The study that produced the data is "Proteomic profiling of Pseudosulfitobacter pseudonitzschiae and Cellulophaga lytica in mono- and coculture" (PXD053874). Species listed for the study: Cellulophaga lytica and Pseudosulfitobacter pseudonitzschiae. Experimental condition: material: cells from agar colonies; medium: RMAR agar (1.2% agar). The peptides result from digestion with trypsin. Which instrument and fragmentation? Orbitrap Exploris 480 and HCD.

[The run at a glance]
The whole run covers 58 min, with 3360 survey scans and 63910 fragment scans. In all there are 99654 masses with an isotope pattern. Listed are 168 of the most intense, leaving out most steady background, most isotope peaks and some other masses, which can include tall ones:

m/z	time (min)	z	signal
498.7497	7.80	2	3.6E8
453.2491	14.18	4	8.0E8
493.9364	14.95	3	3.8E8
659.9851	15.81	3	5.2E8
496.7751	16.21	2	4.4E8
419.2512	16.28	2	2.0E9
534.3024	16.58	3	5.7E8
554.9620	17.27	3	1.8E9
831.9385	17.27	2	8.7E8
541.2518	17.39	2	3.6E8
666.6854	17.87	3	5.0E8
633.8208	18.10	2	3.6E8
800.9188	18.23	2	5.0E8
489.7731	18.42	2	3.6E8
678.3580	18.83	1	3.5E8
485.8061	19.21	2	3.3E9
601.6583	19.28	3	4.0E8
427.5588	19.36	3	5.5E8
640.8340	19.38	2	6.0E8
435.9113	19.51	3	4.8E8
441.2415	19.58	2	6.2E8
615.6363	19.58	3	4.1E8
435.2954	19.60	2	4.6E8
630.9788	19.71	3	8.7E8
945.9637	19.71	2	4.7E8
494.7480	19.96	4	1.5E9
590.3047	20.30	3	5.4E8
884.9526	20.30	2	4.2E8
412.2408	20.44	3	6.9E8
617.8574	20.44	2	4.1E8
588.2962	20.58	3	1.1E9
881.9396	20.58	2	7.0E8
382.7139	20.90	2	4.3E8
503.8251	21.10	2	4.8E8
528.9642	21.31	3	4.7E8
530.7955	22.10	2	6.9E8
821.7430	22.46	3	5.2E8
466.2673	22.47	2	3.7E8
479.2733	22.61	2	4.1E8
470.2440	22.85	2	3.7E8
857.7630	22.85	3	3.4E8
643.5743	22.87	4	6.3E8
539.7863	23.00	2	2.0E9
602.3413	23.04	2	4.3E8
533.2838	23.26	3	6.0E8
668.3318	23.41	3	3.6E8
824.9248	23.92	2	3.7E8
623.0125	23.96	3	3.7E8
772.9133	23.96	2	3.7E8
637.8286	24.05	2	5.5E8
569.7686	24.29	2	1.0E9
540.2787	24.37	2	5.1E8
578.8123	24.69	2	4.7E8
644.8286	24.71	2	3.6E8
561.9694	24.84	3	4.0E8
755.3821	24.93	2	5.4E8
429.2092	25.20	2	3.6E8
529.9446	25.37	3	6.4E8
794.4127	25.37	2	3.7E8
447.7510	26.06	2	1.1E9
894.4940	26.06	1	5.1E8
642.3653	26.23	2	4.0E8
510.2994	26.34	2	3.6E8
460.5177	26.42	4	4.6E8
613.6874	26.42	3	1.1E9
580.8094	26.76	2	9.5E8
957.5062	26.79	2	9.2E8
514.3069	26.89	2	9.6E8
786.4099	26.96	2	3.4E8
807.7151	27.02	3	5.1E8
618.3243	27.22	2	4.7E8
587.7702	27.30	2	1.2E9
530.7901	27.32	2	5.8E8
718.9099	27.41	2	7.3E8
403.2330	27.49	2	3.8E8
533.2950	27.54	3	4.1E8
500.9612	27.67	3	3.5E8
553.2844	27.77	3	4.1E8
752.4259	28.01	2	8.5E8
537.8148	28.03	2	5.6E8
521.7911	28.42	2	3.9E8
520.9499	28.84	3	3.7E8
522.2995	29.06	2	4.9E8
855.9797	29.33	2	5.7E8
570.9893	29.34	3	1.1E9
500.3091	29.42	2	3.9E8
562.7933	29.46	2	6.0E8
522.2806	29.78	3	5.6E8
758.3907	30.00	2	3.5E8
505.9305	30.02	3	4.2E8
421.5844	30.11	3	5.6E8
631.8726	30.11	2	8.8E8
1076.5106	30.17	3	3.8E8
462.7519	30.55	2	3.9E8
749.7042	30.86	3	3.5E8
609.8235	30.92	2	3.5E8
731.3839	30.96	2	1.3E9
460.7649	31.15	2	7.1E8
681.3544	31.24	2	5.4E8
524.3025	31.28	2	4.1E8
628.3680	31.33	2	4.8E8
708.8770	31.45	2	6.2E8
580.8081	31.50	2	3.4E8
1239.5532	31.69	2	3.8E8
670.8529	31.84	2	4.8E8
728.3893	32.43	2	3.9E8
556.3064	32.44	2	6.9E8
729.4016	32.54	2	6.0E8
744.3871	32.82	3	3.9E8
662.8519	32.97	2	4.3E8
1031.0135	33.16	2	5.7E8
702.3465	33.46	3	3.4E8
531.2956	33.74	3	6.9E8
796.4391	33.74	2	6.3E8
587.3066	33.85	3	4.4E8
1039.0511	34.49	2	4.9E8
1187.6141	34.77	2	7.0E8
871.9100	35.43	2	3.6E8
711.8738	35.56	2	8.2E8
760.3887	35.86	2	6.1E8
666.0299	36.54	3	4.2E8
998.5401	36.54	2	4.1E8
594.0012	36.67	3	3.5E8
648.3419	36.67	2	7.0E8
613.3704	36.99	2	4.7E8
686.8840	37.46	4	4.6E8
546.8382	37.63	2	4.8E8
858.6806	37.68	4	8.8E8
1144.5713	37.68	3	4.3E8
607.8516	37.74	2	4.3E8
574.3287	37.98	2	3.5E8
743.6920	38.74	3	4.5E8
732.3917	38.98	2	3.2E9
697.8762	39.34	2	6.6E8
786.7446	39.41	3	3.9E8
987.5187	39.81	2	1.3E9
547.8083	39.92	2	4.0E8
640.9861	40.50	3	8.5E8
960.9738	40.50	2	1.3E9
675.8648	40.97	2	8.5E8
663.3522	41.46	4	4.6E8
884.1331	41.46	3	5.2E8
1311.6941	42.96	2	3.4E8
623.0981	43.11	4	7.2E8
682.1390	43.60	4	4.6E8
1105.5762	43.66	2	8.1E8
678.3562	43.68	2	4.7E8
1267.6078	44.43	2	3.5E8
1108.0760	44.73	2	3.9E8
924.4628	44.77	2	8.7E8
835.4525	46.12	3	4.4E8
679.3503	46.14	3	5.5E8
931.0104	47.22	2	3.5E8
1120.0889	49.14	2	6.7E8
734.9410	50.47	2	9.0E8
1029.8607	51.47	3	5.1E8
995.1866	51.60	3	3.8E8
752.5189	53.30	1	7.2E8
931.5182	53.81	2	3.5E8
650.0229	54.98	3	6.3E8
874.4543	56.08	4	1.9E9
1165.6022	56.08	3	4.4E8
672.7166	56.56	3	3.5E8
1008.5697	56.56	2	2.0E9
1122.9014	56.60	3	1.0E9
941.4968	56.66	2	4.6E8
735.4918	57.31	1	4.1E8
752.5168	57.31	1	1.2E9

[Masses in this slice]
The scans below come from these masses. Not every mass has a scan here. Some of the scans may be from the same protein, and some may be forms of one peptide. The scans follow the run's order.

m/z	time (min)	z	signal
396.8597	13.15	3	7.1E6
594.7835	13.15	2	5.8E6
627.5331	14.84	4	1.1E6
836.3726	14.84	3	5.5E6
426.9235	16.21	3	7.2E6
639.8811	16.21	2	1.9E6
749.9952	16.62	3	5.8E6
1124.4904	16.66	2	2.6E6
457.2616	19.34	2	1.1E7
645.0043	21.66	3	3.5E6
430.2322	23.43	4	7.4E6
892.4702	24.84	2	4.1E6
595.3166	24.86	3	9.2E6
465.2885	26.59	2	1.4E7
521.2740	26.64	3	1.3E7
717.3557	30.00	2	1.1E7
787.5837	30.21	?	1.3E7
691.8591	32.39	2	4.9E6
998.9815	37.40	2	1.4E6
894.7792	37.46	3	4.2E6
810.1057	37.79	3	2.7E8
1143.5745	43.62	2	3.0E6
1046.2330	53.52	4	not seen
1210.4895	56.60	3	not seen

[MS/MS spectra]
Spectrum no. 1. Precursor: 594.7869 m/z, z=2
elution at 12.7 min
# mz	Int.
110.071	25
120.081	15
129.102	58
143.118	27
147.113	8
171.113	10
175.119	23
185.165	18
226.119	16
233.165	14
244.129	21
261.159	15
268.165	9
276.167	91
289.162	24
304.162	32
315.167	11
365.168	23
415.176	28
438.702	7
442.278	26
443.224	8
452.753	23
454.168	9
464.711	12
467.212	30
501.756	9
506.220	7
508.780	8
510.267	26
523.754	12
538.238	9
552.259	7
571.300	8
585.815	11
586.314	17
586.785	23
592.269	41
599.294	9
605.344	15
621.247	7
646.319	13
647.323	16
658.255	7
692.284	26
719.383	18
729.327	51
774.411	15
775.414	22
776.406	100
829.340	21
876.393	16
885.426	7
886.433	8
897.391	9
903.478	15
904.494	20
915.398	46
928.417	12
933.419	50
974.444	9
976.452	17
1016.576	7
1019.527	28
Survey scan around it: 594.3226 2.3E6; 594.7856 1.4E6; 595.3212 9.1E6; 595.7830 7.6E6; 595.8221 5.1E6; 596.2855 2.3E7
Best hit: IFVHADSDER - secure
From: Uridine kinase (Celly_0243, F0RH40)
Peak assignments:
imm H	110.071
imm F	120.081
y1	175.119
a2	233.165
b2	261.159
y2	304.162
y7++	415.176
y8++	464.711
y4	506.220
y9++	538.238
y5	621.247
y6	692.284
y7	829.340
y8	928.417
Further peaks fit a co-eluting peptide: SGIGFHSNDTR (2+), giving y2 276.167, b4 315.167, y5 592.269, b6 599.294, y6 729.327, y7 876.393, b9 915.398, y8 933.419

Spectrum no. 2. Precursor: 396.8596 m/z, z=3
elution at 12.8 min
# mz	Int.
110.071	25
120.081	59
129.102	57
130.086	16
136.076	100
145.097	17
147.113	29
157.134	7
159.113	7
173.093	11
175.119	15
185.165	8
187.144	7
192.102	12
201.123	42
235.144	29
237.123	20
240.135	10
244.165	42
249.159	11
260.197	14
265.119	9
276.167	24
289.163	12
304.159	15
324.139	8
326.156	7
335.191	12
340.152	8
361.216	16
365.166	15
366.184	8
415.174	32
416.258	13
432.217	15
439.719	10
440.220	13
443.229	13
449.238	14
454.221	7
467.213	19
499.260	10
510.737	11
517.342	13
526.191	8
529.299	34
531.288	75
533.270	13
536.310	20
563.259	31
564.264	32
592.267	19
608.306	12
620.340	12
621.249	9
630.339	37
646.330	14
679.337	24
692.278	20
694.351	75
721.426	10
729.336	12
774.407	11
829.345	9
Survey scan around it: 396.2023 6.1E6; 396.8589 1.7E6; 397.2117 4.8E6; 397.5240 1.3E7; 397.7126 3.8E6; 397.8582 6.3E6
Same neutral mass as scan 1, in a different charge state and at about the same time. Recurring here: that scan's y1, y2, y5, y6, y7 and y7++.
Best hit: IFVHADSDER - probable
From: Uridine kinase (Celly_0243, F0RH40)
Peak assignments:
imm H	110.071
imm F	120.081
y1	175.119
y2	304.159
y7++	415.174
y5	621.249
y6	692.278
y7	829.345

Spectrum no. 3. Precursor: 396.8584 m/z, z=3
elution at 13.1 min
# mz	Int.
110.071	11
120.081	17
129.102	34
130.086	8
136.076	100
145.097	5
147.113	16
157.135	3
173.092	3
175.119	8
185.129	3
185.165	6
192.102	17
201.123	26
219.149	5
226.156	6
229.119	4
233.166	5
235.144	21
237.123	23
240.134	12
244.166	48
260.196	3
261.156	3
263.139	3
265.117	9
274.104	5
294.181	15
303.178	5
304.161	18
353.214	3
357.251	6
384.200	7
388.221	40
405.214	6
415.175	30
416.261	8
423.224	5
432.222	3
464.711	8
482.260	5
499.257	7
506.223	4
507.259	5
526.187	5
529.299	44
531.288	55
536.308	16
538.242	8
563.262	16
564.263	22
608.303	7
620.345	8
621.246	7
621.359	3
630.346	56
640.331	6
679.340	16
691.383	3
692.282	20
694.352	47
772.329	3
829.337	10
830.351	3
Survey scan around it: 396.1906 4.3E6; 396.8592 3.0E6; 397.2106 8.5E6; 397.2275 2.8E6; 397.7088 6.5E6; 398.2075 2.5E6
Same precursor as scan 2 and at about the same time. The peaks in common include that scan's y1, y2, y5, y6, y7 and y7++.
Best hit: IFVHADSDER - probable
From: Uridine kinase (Celly_0243, F0RH40)
Peak assignments:
imm H	110.071
imm F	120.081
y1	175.119
a2	233.166
b2	261.156
y2	304.161
y7++	415.175
y8++	464.711
y4	506.223
y9++	538.242
y5	621.246
y6	692.282
y7	829.337

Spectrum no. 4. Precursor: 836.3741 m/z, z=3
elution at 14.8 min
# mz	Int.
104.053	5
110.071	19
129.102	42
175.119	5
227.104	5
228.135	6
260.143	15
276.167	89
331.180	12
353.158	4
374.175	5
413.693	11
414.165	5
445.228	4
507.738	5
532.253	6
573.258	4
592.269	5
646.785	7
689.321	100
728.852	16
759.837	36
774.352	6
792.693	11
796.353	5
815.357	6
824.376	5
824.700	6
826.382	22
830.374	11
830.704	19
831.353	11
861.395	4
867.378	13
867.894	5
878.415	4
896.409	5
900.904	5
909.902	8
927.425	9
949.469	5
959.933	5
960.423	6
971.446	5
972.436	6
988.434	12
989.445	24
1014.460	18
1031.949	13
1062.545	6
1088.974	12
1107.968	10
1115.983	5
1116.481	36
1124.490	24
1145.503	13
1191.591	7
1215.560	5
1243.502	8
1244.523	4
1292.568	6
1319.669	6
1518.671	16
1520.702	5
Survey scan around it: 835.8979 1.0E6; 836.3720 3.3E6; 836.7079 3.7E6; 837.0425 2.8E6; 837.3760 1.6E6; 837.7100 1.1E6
Best hit: MKANSGGQSQPEFMSTHPSNDTR - secure
From: Peptidase M48 Ste24p (Celly_0187, F0RGJ7)
Peak assignments:
imm M	104.053
imm H	110.071
y1	175.119
PE internal	227.104
b2	260.143
y2	276.167
b3	331.180
PEF internal	374.175
y7++	413.693
PSND internal	414.165
b4	445.228
y9++	507.738
b5	532.253
y10++	573.258
y5	592.269
y11++	646.785
y6	689.321
y13++	759.837
b8	774.352
y22+++	792.693
y14-NH3++	815.357
y7	826.382
precursor-H2O+++	830.374
precursor-NH3+++	830.704
b9	861.395
y15++	867.378
b17-H2O++	900.904
b17++	909.902
y8	927.425
y17++	959.933
b10-H2O	971.446
b10-NH3	972.436
y18++	988.434
b10	989.445
y9	1014.460
y19++	1031.949
y20++	1088.974
b21-NH3++	1107.968
y21-NH3++	1115.983
b21++	1116.481
y21++	1124.490
y10	1145.503
b12	1215.560
y11	1292.568
y13	1518.671

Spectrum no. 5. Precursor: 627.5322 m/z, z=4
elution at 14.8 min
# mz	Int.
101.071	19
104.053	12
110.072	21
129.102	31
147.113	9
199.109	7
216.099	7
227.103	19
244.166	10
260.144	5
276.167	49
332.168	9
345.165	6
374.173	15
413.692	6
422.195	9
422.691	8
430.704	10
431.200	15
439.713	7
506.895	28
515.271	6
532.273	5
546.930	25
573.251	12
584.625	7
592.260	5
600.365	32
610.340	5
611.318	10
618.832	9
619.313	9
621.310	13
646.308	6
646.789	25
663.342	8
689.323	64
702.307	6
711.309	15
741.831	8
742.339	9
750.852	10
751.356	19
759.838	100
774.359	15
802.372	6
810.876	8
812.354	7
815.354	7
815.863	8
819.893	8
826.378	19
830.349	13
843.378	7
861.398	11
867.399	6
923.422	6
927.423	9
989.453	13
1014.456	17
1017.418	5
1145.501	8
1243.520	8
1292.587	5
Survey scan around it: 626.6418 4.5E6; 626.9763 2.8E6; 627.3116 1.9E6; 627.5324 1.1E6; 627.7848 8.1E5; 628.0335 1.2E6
Same neutral mass as scan 4, in a different charge state and at about the same time. The peaks in common include that scan's y7++, y8, y9, y10, y10++, y11, y11++ and y13++.
Best hit: MKANSGGQSQPEFMSTHPSNDTR - secure
From: Peptidase M48 Ste24p (Celly_0187, F0RGJ7)
Peak assignments:
imm Q	101.071
imm M	104.053
imm H	110.072
PE-CO internal	199.109
QS internal	216.099
PE internal	227.103
b2	260.144
y2	276.167
y6++	345.165
y3-NH3	374.173
y7++	413.692
b9-H2O++	422.195
b9-NH3++	422.691
b9++	431.200
y13+++	506.895
y10++	573.251
y5	592.260
b7	646.308
y11++	646.789
y6	689.323
y12-H2O++	702.307
y12++	711.309
y13++	759.838
b8	774.359
y14-NH3++	815.354
y14-NH3++ isotope	815.863
y7	826.378
b9-H2O	843.378
b9	861.398
y8	927.423
b10	989.453
y9	1014.456
y10	1145.501
y11	1292.587

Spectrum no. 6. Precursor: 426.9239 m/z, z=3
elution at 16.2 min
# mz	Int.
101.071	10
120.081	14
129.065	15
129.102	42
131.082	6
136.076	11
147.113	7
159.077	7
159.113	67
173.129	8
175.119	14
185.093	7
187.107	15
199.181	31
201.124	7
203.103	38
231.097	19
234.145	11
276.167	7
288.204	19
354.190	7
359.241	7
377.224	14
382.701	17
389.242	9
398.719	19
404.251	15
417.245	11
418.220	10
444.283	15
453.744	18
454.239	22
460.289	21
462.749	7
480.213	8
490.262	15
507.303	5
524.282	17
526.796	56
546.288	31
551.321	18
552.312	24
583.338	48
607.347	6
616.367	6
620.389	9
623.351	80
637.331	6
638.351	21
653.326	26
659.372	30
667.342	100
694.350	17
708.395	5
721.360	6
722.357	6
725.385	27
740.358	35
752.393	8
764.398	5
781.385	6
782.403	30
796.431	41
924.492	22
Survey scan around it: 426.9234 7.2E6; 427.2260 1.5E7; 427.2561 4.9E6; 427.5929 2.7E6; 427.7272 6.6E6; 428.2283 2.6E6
Best hit: LLKQHLEELR - secure
From: Uridine kinase (Celly_0243, F0RH40)
Peak assignments:
imm Q	101.071
y1	175.119
a2	199.181
y2	288.204
y6++	398.719
y3	417.245
y7-H2O++	453.744
y7-NH3++	454.239
y7++	462.749
LKQH internal	507.303
y8++	526.796
y4	546.288
y9++	583.338
b5	620.389
y5	659.372
y6	796.431
y7	924.492
Further peaks fit a co-eluting peptide: AGSSFGISK (2+), giving b2 129.065, y1 147.113, y2 234.145, y4 404.251, y5 551.321, y6 638.351, y7 725.385, y8 782.403

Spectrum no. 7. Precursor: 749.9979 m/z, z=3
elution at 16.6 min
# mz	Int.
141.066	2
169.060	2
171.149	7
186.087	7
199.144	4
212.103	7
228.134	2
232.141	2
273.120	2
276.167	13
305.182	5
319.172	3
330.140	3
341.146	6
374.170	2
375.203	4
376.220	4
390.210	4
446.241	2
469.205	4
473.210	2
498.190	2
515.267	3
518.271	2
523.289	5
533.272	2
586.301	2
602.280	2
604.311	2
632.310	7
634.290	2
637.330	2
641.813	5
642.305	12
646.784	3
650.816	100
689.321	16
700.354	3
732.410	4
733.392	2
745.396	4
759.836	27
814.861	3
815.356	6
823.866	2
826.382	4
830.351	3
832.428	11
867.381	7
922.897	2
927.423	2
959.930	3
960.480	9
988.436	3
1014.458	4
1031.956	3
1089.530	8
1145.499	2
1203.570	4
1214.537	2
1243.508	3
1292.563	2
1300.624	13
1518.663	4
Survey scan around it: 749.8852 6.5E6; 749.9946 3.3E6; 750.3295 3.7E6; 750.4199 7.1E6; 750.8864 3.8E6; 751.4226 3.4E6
Compared with scan 5, this peptide measures about 259.13 Da lighter. Recurring here: scan 5's y6, y7, y8, y9, y10, y11, y11++ and y13++.
Best hit: ANSGGQSQPEFMSTHPSNDTR - secure
From: Peptidase M48 Ste24p (Celly_0187, F0RGJ7)
Peak assignments:
b2-NH3	169.060
b2	186.087
b3	273.120
y2	276.167
b4	330.140
y3-NH3	374.170
b6-NH3	498.190
y11++	646.784
y6	689.321
y13++	759.836
y14-H2O++	814.861
y14-NH3++	815.356
y14++	823.866
y7	826.382
y15++	867.381
y16-NH3++	922.897
y8	927.423
y17++	959.930
y18++	988.436
y9	1014.458
y19++	1031.956
y10	1145.499
y11	1292.563
y13	1518.663
Further peaks fit a co-eluting peptide: VVPNEQSLNQASGR (2+), giving b2 199.144, y2 232.141, y3 319.172, y4 390.210, y5 518.271, y6 632.310, y7 745.396, y8 832.428, y9 960.480, y10 1089.530, y11 1203.570, y12 1300.624

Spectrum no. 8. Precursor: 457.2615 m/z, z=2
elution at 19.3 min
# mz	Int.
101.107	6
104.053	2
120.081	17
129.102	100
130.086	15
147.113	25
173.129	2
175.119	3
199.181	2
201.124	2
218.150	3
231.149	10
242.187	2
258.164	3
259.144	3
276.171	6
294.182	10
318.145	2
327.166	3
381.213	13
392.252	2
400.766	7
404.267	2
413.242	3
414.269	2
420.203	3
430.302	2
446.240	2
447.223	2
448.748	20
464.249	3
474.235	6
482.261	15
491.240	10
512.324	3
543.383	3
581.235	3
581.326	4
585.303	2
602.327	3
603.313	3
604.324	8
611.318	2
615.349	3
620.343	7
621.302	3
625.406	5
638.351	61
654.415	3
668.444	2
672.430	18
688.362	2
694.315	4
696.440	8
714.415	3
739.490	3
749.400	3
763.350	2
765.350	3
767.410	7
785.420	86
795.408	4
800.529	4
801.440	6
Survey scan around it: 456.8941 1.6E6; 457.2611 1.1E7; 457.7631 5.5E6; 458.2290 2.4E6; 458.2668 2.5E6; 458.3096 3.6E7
Best hit: KFGVTSFK - secure
From: Peptidase M48 Ste24p (Celly_0187, F0RGJ7)
Peak assignments:
a1	101.107
imm F	120.081
y1-H2O	129.102
y1-NH3	130.086
y1	147.113
VT-CO internal	173.129
VT internal	201.124
b2-H2O	258.164
b2-NH3	259.144
b2	276.171
y2	294.182
y3	381.213
precursor-NH3++	448.748
y4-H2O	464.249
y4	482.261
y5	581.326
b6-H2O	602.327
b6-NH3	603.313
b6	620.343
y6	638.351
b7-H2O	749.400
b7	767.410
y7	785.420
Further peaks fit a co-eluting peptide: LKEIVALK (2+), giving b2 242.187, y4 430.302, y5 543.383, b6 654.415, y6 672.430, y7 800.529

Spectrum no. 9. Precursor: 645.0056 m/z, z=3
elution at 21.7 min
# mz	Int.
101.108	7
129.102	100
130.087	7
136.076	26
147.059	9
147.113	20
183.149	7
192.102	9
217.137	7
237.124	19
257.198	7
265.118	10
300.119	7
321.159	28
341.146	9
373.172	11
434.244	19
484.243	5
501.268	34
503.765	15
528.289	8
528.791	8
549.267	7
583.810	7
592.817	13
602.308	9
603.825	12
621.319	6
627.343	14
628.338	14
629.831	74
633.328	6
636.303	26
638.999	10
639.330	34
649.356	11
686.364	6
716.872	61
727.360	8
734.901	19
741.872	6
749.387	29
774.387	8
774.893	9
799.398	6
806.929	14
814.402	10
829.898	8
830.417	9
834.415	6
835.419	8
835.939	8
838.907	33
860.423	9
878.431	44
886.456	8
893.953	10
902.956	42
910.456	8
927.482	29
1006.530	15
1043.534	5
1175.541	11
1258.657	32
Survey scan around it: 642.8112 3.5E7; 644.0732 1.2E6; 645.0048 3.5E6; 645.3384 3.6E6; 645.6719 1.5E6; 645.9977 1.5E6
Best hit: no peptide assigned

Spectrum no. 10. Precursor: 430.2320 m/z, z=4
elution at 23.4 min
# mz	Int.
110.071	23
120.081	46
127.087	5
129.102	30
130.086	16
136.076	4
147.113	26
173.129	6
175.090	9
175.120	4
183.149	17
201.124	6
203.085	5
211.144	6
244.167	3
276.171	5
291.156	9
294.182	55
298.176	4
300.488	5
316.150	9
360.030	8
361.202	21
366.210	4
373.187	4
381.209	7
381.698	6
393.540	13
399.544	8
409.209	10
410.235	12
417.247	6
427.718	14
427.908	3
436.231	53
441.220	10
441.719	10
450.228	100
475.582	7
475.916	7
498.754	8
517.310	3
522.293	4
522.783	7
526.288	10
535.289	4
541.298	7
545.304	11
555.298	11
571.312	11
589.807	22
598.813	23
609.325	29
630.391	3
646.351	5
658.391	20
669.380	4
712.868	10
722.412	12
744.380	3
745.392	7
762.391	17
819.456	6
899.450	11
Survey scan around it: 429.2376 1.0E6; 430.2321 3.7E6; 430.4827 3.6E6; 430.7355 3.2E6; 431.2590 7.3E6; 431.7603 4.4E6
Best hit: RKTNFDHPLSIDFK - secure
From: Uridine kinase (Celly_0243, F0RH40)
Peak assignments:
imm H	110.071
imm F	120.081
y1-H2O	129.102
y1-NH3	130.086
y1	147.113
LS-CO internal	173.129
PL-CO internal	183.149
LS internal	201.124
PL internal	211.144
y2-H2O	276.171
y2	294.182
PLS internal	298.176
b7+++	300.488
SID internal	316.150
b6-NH3++	373.187
b6++	381.698
b10+++	399.544
y3	409.209
y7++	410.235
b7-H2O++	441.220
b7-NH3++	441.719
b7++	450.228
b12+++	475.582
b12+++ isotope	475.916
b8++	498.754
y4	522.293
PLSID internal	526.288
b9++	555.298
b10-H2O++	589.807
b10++	598.813
y5	609.325
b11-H2O++	646.351
b12++	712.868
y6	722.412
b6-H2O	744.380
b6	762.391
y7	819.456
b7	899.450

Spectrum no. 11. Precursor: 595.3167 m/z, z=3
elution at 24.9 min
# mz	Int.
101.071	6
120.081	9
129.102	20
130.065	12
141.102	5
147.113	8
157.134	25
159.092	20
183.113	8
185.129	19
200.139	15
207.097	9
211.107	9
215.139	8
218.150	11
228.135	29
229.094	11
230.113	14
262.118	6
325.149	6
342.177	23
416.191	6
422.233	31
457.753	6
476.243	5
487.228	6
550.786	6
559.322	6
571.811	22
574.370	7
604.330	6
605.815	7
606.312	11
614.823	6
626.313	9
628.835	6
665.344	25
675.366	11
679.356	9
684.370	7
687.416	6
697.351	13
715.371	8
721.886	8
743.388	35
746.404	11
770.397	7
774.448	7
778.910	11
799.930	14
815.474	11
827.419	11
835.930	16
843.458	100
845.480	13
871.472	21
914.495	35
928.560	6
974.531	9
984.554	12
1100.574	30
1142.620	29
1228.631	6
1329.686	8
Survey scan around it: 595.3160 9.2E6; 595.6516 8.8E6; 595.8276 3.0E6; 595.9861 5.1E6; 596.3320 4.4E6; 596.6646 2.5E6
Best hit: INNLTQWAPAAKEEAK - secure
From: Peptidase M48 Ste24p (Celly_0187, F0RGJ7)
Peak assignments:
imm Q	101.071
y1-H2O	129.102
y1	147.113
imm W	159.092
a2	200.139
b2-NH3	211.107
LT internal	215.139
y2	218.150
b2	228.135
NN internal	229.094
TQ internal	230.113
b3-NH3	325.149
b3	342.177
TQW internal	416.191
y8++	422.233
y9++	457.753
TQWA internal	487.228
y10++	550.786
y5	604.330
y11-H2O++	605.815
y11-NH3++	606.312
y11++	614.823
PAAKEE internal	626.313
y12++	665.344
y6	675.366
b6	684.370
y13++	721.886
y7	746.404
y14-NH3++	770.397
y14++	778.910
y15-NH3++	827.419
y15++	835.930
y8	843.458
y9	914.495
y10	1100.574
y11	1228.631
y12	1329.686
Further peaks fit a co-eluting peptide: ALIGATNPAEAAEGTIRK (3+), giving b2 185.129, y5 574.370, y7 774.448, y8 845.480, y9 974.531, y11 1142.620

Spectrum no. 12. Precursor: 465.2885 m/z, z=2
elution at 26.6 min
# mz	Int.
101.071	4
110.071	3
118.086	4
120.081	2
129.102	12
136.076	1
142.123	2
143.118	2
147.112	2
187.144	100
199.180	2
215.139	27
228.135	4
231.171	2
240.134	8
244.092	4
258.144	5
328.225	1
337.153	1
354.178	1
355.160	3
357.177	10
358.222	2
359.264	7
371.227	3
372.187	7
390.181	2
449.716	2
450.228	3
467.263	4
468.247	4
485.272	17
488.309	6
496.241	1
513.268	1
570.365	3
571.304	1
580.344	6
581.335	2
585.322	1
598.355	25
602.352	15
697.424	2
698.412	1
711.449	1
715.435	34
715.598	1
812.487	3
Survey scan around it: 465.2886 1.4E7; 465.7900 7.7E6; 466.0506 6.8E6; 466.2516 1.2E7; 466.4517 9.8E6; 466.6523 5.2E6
Best hit: TIINEKLV - secure
From: Uridine kinase (Celly_0243, F0RH40)
Peak assignments:
y1	118.086
a2	187.144
b2	215.139
IN internal	228.135
y2	231.171
EK-H2O internal	240.134
NE internal	244.092
EK internal	258.144
b3	328.225
NEK-H2O internal	354.178
INE internal	357.177
y6++	358.222
y3	359.264
EKL internal	371.227
NEK internal	372.187
INEK internal	485.272
y4	488.309
b5	571.304
y5-NH3	585.322
y5	602.352
y6-H2O	697.424
y6-NH3	698.412
y6	715.435
b7	812.487

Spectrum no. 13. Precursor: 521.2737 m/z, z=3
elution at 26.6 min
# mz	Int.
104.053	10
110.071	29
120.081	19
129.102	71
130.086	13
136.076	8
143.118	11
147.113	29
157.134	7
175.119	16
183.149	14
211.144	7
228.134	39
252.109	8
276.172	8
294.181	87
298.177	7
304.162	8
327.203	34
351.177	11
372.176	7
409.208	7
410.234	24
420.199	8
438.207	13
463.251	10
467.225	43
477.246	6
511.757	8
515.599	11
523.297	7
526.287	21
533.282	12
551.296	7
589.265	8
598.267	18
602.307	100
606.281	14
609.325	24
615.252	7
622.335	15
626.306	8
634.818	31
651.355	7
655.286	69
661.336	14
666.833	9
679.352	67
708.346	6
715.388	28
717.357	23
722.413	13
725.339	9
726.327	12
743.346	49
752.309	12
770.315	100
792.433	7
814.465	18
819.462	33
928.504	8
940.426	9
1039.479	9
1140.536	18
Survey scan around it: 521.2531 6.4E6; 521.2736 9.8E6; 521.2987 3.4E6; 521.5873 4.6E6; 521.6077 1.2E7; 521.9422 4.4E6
Relative to scan 10, this peptide measures about 156.10 Da lighter. The peaks in common include that scan's y1, y2, y3, y5, y6, y7 and y7++. Moved by the same mass, divided by the ion's charge: scan 10's b7 to 743.346 (b6 here), b7++ to 372.176 (b6++ here), b9++ to 477.246 (b8++ here), b12++ to 634.818 (b11++ here).
Best hit: KTNFDHPLSIDFK - secure
From: Uridine kinase (Celly_0243, F0RH40)
Peak assignments:
imm H	110.071
imm F	120.081
y1-H2O	129.102
y1-NH3	130.086
y1	147.113
y2-H2O	276.172
y2	294.181
PLS internal	298.177
b6++	372.176
y3	409.208
y7++	410.234
b8++	477.246
b9-H2O++	511.757
precursor-NH3+++	515.599
PLSID internal	526.287
b5-NH3	589.265
y5	609.325
b11-NH3++	626.306
b11++	634.818
y11++	666.833
b12++	708.346
y12++	717.357
y6	722.413
b6-H2O	725.339
b6-NH3	726.327
b6	743.346
y7	819.462
Further peaks fit a co-eluting peptide: GGHVSIAGIDGMYER (3+), giving y1 175.119, b3 252.109, y2 304.162, b4 351.177, b5 438.207, y3 467.225, b6 551.296, y4 598.267, b7 622.335, y5 655.286, b8 679.352, y6 770.315, b9 792.433, y8 940.426

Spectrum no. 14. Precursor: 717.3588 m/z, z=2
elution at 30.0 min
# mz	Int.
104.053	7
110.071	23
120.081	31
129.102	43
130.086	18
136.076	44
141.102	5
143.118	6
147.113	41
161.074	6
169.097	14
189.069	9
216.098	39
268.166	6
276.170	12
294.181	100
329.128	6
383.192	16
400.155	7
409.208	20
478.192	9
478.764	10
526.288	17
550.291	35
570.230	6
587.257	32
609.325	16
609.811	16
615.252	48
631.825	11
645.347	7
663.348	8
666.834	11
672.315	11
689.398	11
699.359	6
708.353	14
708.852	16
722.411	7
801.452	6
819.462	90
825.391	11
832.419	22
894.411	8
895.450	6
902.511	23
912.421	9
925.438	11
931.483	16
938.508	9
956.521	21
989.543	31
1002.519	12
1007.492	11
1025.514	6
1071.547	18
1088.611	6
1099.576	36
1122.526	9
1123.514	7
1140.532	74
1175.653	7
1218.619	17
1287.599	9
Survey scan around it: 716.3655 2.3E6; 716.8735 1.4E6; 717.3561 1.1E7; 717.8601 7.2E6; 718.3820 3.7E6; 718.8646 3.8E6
Relative to scan 13, the neutral mass is about 128.10 Da lighter. Recurring here: that scan's y1, y2, y3, y5, y6, y7 and y11++. Moved by the same mass: scan 13's b6 to 615.252 (b5 here).
Best hit: TNFDHPLSIDFK - secure
From: Uridine kinase (Celly_0243, F0RH40)
Peak assignments:
imm H	110.071
imm F	120.081
y1-H2O	129.102
y1-NH3	130.086
y1	147.113
b2	216.098
y2-H2O	276.170
y2	294.181
y3	409.208
b4	478.192
y8++	478.764
PLSID internal	526.288
a5	587.257
y5	609.325
y10++	609.811
b5	615.252
y11++	666.834
precursor-H2O++	708.353
precursor-H2O++ isotope	708.852
y6	722.411
y7-H2O	801.452
y7	819.462
b7	825.391
b8-H2O	894.411
b8	912.421
y8-H2O	938.508
y8	956.521
b9-H2O	1007.492
b9	1025.514
y9	1071.547
b10-H2O	1122.526
b10-NH3	1123.514
b10	1140.532
y10	1218.619
b11	1287.599

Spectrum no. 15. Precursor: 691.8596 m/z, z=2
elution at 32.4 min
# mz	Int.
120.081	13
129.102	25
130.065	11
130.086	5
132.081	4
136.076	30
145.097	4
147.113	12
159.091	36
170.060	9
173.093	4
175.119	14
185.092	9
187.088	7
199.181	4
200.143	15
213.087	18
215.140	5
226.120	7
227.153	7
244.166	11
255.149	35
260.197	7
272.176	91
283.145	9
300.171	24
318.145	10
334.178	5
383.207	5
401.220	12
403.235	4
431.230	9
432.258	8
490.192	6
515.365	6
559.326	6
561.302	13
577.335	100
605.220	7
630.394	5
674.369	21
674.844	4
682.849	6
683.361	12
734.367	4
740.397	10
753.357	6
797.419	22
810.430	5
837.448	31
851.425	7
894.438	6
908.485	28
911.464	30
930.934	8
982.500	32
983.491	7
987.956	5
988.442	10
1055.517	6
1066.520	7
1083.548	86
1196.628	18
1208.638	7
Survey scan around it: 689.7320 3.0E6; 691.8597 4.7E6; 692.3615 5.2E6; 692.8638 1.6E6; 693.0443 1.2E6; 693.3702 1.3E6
Best hit: WLTANGYPGYLK - secure
From: Peptidase M48 Ste24p (Celly_0187, F0RGJ7)
Peak assignments:
y1-H2O	129.102
y1-NH3	130.086
imm Y	136.076
TA-CO internal	145.097
y1	147.113
imm W	159.091
TA internal	173.093
LT internal	215.140
y2	260.197
a2	272.176
b2	300.171
GYP internal	318.145
GYL internal	334.178
b3-H2O	383.207
b3	401.220
PGYL internal	431.230
y5	577.335
precursor-H2O++	682.849
y6	740.397
y7	797.419
y8-NH3	894.438
y8	911.464
y9	982.500
y10-NH3	1066.520
y10	1083.548
y11	1196.628

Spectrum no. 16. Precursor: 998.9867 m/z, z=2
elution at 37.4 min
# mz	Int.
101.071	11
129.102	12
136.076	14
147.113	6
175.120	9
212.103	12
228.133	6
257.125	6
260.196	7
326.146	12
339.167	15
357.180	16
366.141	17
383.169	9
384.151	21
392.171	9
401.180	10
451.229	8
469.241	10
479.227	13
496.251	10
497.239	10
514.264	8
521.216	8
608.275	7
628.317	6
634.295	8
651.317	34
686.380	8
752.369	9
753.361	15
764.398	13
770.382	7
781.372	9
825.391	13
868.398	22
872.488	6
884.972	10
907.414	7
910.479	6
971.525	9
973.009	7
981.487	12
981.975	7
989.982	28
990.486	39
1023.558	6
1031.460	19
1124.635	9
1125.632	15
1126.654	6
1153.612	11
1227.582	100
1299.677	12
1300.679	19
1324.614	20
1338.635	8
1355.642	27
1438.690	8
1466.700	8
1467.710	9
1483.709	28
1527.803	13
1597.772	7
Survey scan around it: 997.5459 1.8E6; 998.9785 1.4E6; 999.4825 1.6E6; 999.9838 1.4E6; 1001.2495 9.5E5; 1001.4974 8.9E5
Best hit: QGNTIQQPVYSFLECNR - probable
From: Uridine kinase (Celly_0243, F0RH40)
Peak assignments:
a1	101.071
imm Y	136.076
y1	175.120
QQ internal	257.125
b4-H2O	383.169
b4-NH3	384.151
y3	392.171
b4	401.180
b5-H2O	496.251
b5-NH3	497.239
b5	514.264
y4	521.216
y5	634.295
b7-H2O	752.369
b7-NH3	753.361
b7	770.382
y6	781.372
y7	868.398
precursor-H2O++	989.982
precursor-NH3++	990.486
y8	1031.460
y10	1227.582
y11-NH3	1338.635
y11	1355.642
y12-NH3	1466.700
y12-NH3 isotope	1467.710
y12	1483.709

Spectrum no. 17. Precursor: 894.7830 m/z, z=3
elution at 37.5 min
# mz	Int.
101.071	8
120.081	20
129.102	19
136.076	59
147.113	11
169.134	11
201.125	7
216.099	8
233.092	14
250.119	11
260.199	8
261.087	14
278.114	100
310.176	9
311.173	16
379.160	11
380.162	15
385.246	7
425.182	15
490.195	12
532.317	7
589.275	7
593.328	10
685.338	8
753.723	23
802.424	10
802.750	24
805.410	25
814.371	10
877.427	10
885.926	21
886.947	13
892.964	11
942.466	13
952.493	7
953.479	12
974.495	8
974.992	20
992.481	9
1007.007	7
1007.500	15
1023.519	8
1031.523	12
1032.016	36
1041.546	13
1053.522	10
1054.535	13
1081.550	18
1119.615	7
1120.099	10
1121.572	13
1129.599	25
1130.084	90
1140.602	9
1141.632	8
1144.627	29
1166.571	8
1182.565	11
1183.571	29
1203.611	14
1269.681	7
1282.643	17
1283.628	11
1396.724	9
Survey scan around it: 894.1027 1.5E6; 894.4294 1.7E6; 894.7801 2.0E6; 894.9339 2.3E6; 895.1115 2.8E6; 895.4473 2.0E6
Best hit: no confident match
Part of the spectrum fits: QSYQVETFPDFGELK (2+), giving y1 147.113, b2 216.099, y2 260.199, b3 379.160, y5 593.328, y7 805.410, y9 1053.522, y10 1182.565

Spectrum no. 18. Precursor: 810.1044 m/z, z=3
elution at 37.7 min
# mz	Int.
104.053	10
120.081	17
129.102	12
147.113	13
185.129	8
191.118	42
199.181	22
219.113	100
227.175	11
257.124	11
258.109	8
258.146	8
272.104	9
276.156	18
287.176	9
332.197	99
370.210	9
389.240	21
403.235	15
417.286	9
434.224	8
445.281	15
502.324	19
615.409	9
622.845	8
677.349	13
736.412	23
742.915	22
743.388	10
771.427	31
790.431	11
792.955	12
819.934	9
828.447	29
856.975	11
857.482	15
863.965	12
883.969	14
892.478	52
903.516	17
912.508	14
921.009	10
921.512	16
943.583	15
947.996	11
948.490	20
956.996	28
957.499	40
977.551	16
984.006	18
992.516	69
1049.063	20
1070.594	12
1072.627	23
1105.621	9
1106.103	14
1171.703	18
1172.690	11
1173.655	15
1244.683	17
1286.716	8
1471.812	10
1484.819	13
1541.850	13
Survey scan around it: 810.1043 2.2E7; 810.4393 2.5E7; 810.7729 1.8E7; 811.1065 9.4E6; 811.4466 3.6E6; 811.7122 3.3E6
Best hit: MSAGQLQQIGAVAGNVLIKDEGTK - secure
From: Peptidase M48 Ste24p (Celly_0187, F0RGJ7)
Peak assignments:
imm M	104.053
y1-H2O	129.102
y1	147.113
AGQ internal	257.124
b3-H2O	272.104
y3-H2O	287.176
QLQ internal	370.210
y4	434.224
y12++	622.845
y6	677.349
y15++	736.412
y7	790.431
y16++	792.955
y17++	856.975
y17++ isotope	857.482
y8	903.516
y18-NH3++	912.508
y18++	921.009
y18++ isotope	921.512
y19++	977.551
y22++	1105.621
y11	1173.655
y12	1244.683
y15	1471.812
Further peaks fit a co-eluting peptide: AFLIAEGANGPTDVEAEKILLEK (3+), giving b2 219.113, y2 276.156, b3 332.197, y3 389.240, b4 445.281, y4 502.324, y5 615.409, y8 943.583, y9 1072.627, y11 1286.716, y13 1484.819, y14 1541.850

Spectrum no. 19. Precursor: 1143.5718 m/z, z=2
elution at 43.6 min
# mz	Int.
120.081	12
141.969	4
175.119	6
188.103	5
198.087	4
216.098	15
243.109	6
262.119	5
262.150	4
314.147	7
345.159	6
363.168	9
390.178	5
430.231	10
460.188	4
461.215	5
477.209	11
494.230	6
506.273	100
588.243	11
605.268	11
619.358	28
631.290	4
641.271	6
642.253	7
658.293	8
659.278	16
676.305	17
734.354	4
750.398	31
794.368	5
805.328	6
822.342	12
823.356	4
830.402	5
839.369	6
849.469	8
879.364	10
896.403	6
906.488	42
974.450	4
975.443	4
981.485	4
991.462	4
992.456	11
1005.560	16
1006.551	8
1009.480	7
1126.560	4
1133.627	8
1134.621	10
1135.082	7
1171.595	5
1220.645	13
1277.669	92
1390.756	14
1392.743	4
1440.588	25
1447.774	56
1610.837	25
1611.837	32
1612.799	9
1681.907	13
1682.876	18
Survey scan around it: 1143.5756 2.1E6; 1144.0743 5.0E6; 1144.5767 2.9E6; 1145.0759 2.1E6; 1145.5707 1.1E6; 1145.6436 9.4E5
Best hit: NTFNQAYGIGSQVGVMLPFSR - secure
From: Peptidase M48 Ste24p (Celly_0187, F0RGJ7)
Peak assignments:
imm F	120.081
y1	175.119
a2	188.103
b2-H2O	198.087
b2	216.098
NQ internal	243.109
FN internal	262.119
y2	262.150
NQA internal	314.147
b3-H2O	345.159
b3	363.168
FNQ internal	390.178
b4-NH3	460.188
FNQA internal	461.215
b4	477.209
y4	506.273
b5-NH3	588.243
b5	605.268
y5	619.358
b6-H2O	658.293
b6-NH3	659.278
b6	676.305
y6	750.398
b7-NH3	822.342
b7	839.369
y7	849.469
b8-NH3	879.364
y8	906.488
a9	981.485
b9-H2O	991.462
b9-NH3	992.456
y9	1005.560
b9	1009.480
y11	1220.645
y12	1277.669
y13	1390.756
y14	1447.774
y15	1610.837
y15 isotope	1611.837

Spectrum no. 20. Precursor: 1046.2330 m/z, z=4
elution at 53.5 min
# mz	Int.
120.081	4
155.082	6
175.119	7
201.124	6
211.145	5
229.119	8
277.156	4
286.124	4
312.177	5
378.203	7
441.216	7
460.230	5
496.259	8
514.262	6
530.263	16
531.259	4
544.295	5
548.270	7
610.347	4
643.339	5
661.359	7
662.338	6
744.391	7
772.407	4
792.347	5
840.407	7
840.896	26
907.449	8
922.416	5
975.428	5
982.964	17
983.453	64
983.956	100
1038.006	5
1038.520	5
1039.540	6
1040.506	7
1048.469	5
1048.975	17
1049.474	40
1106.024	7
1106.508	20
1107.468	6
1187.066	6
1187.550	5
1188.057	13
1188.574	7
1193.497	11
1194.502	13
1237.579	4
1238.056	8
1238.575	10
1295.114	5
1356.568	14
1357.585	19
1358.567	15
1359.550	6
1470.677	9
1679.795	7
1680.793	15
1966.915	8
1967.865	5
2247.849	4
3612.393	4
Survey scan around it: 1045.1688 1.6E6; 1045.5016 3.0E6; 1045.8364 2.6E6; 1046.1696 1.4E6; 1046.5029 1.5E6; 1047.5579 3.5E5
Best hit: unknown
Part of the spectrum fits: EVFTALTYLMPGMPLIYSGQEYDMAHR (3+), giving y1 175.119, b2 229.119, y2 312.177, b5 548.270, b6 661.359, y6 792.347, y10 1193.497, y11 1356.568, y14 1679.795

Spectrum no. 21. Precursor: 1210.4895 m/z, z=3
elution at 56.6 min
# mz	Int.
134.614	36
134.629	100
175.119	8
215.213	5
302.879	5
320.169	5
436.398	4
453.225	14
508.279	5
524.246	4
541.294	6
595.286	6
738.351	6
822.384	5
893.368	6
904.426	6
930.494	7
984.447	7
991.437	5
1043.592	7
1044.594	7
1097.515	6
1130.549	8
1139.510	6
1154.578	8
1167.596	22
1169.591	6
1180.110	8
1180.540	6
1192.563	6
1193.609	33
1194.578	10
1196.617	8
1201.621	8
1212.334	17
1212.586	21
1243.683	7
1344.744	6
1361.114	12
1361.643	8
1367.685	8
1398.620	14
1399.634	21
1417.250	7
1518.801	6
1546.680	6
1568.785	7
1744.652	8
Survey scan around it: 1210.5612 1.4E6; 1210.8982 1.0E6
Best hit: unknown

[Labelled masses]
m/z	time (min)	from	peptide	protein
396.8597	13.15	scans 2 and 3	IFVHADSDER	Uridine kinase (F0RH40)
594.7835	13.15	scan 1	IFVHADSDER	Uridine kinase (F0RH40)
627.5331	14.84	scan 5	MKANSGGQSQPEFMSTHPSNDTR	Peptidase M48 Ste24p (F0RGJ7)
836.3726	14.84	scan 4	MKANSGGQSQPEFMSTHPSNDTR	Peptidase M48 Ste24p (F0RGJ7)
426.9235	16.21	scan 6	LLKQHLEELR	Uridine kinase (F0RH40)
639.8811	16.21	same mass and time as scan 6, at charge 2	LLKQHLEELR	Uridine kinase (F0RH40)
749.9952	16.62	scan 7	ANSGGQSQPEFMSTHPSNDTR	Peptidase M48 Ste24p (F0RGJ7)
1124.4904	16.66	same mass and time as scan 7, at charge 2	ANSGGQSQPEFMSTHPSNDTR	Peptidase M48 Ste24p (F0RGJ7)
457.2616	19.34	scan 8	KFGVTSFK	Peptidase M48 Ste24p (F0RGJ7)
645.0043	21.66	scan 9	unknown	-
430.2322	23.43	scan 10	RKTNFDHPLSIDFK	Uridine kinase (F0RH40)
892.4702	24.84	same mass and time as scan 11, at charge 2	INNLTQWAPAAKEEAK	Peptidase M48 Ste24p (F0RGJ7)
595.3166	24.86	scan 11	INNLTQWAPAAKEEAK	Peptidase M48 Ste24p (F0RGJ7)
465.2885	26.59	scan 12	TIINEKLV	Uridine kinase (F0RH40)
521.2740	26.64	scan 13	KTNFDHPLSIDFK	Uridine kinase (F0RH40)
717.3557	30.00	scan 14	TNFDHPLSIDFK	Uridine kinase (F0RH40)
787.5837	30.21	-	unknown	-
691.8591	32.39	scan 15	WLTANGYPGYLK	Peptidase M48 Ste24p (F0RGJ7)
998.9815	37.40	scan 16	QGNTIQQPVYSFLECNR	Uridine kinase (F0RH40)
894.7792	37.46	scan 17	unknown	-
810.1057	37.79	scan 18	MSAGQLQQIGAVAGNVLIKDEGTK	Peptidase M48 Ste24p (F0RGJ7)
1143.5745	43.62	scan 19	NTFNQAYGIGSQVGVMLPFSR	Peptidase M48 Ste24p (F0RGJ7)
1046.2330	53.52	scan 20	unknown	-
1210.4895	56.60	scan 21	unknown	-

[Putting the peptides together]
- Scans 1, 2, 3, 6, 10, 12, 13, 14 and 16: 7 peptides of Uridine kinase (Celly_0243, F0RH40). These scans cover residues 51-91, 125-134 and 195-202 of its 202 residues.
- Scans 4, 5, 7, 8, 11, 15, 18 and 19: 7 peptides of Peptidase M48 Ste24p (Celly_0187, F0RGJ7). These scans cover residues 77-88, 148-192 and 223-269 of its 269 residues.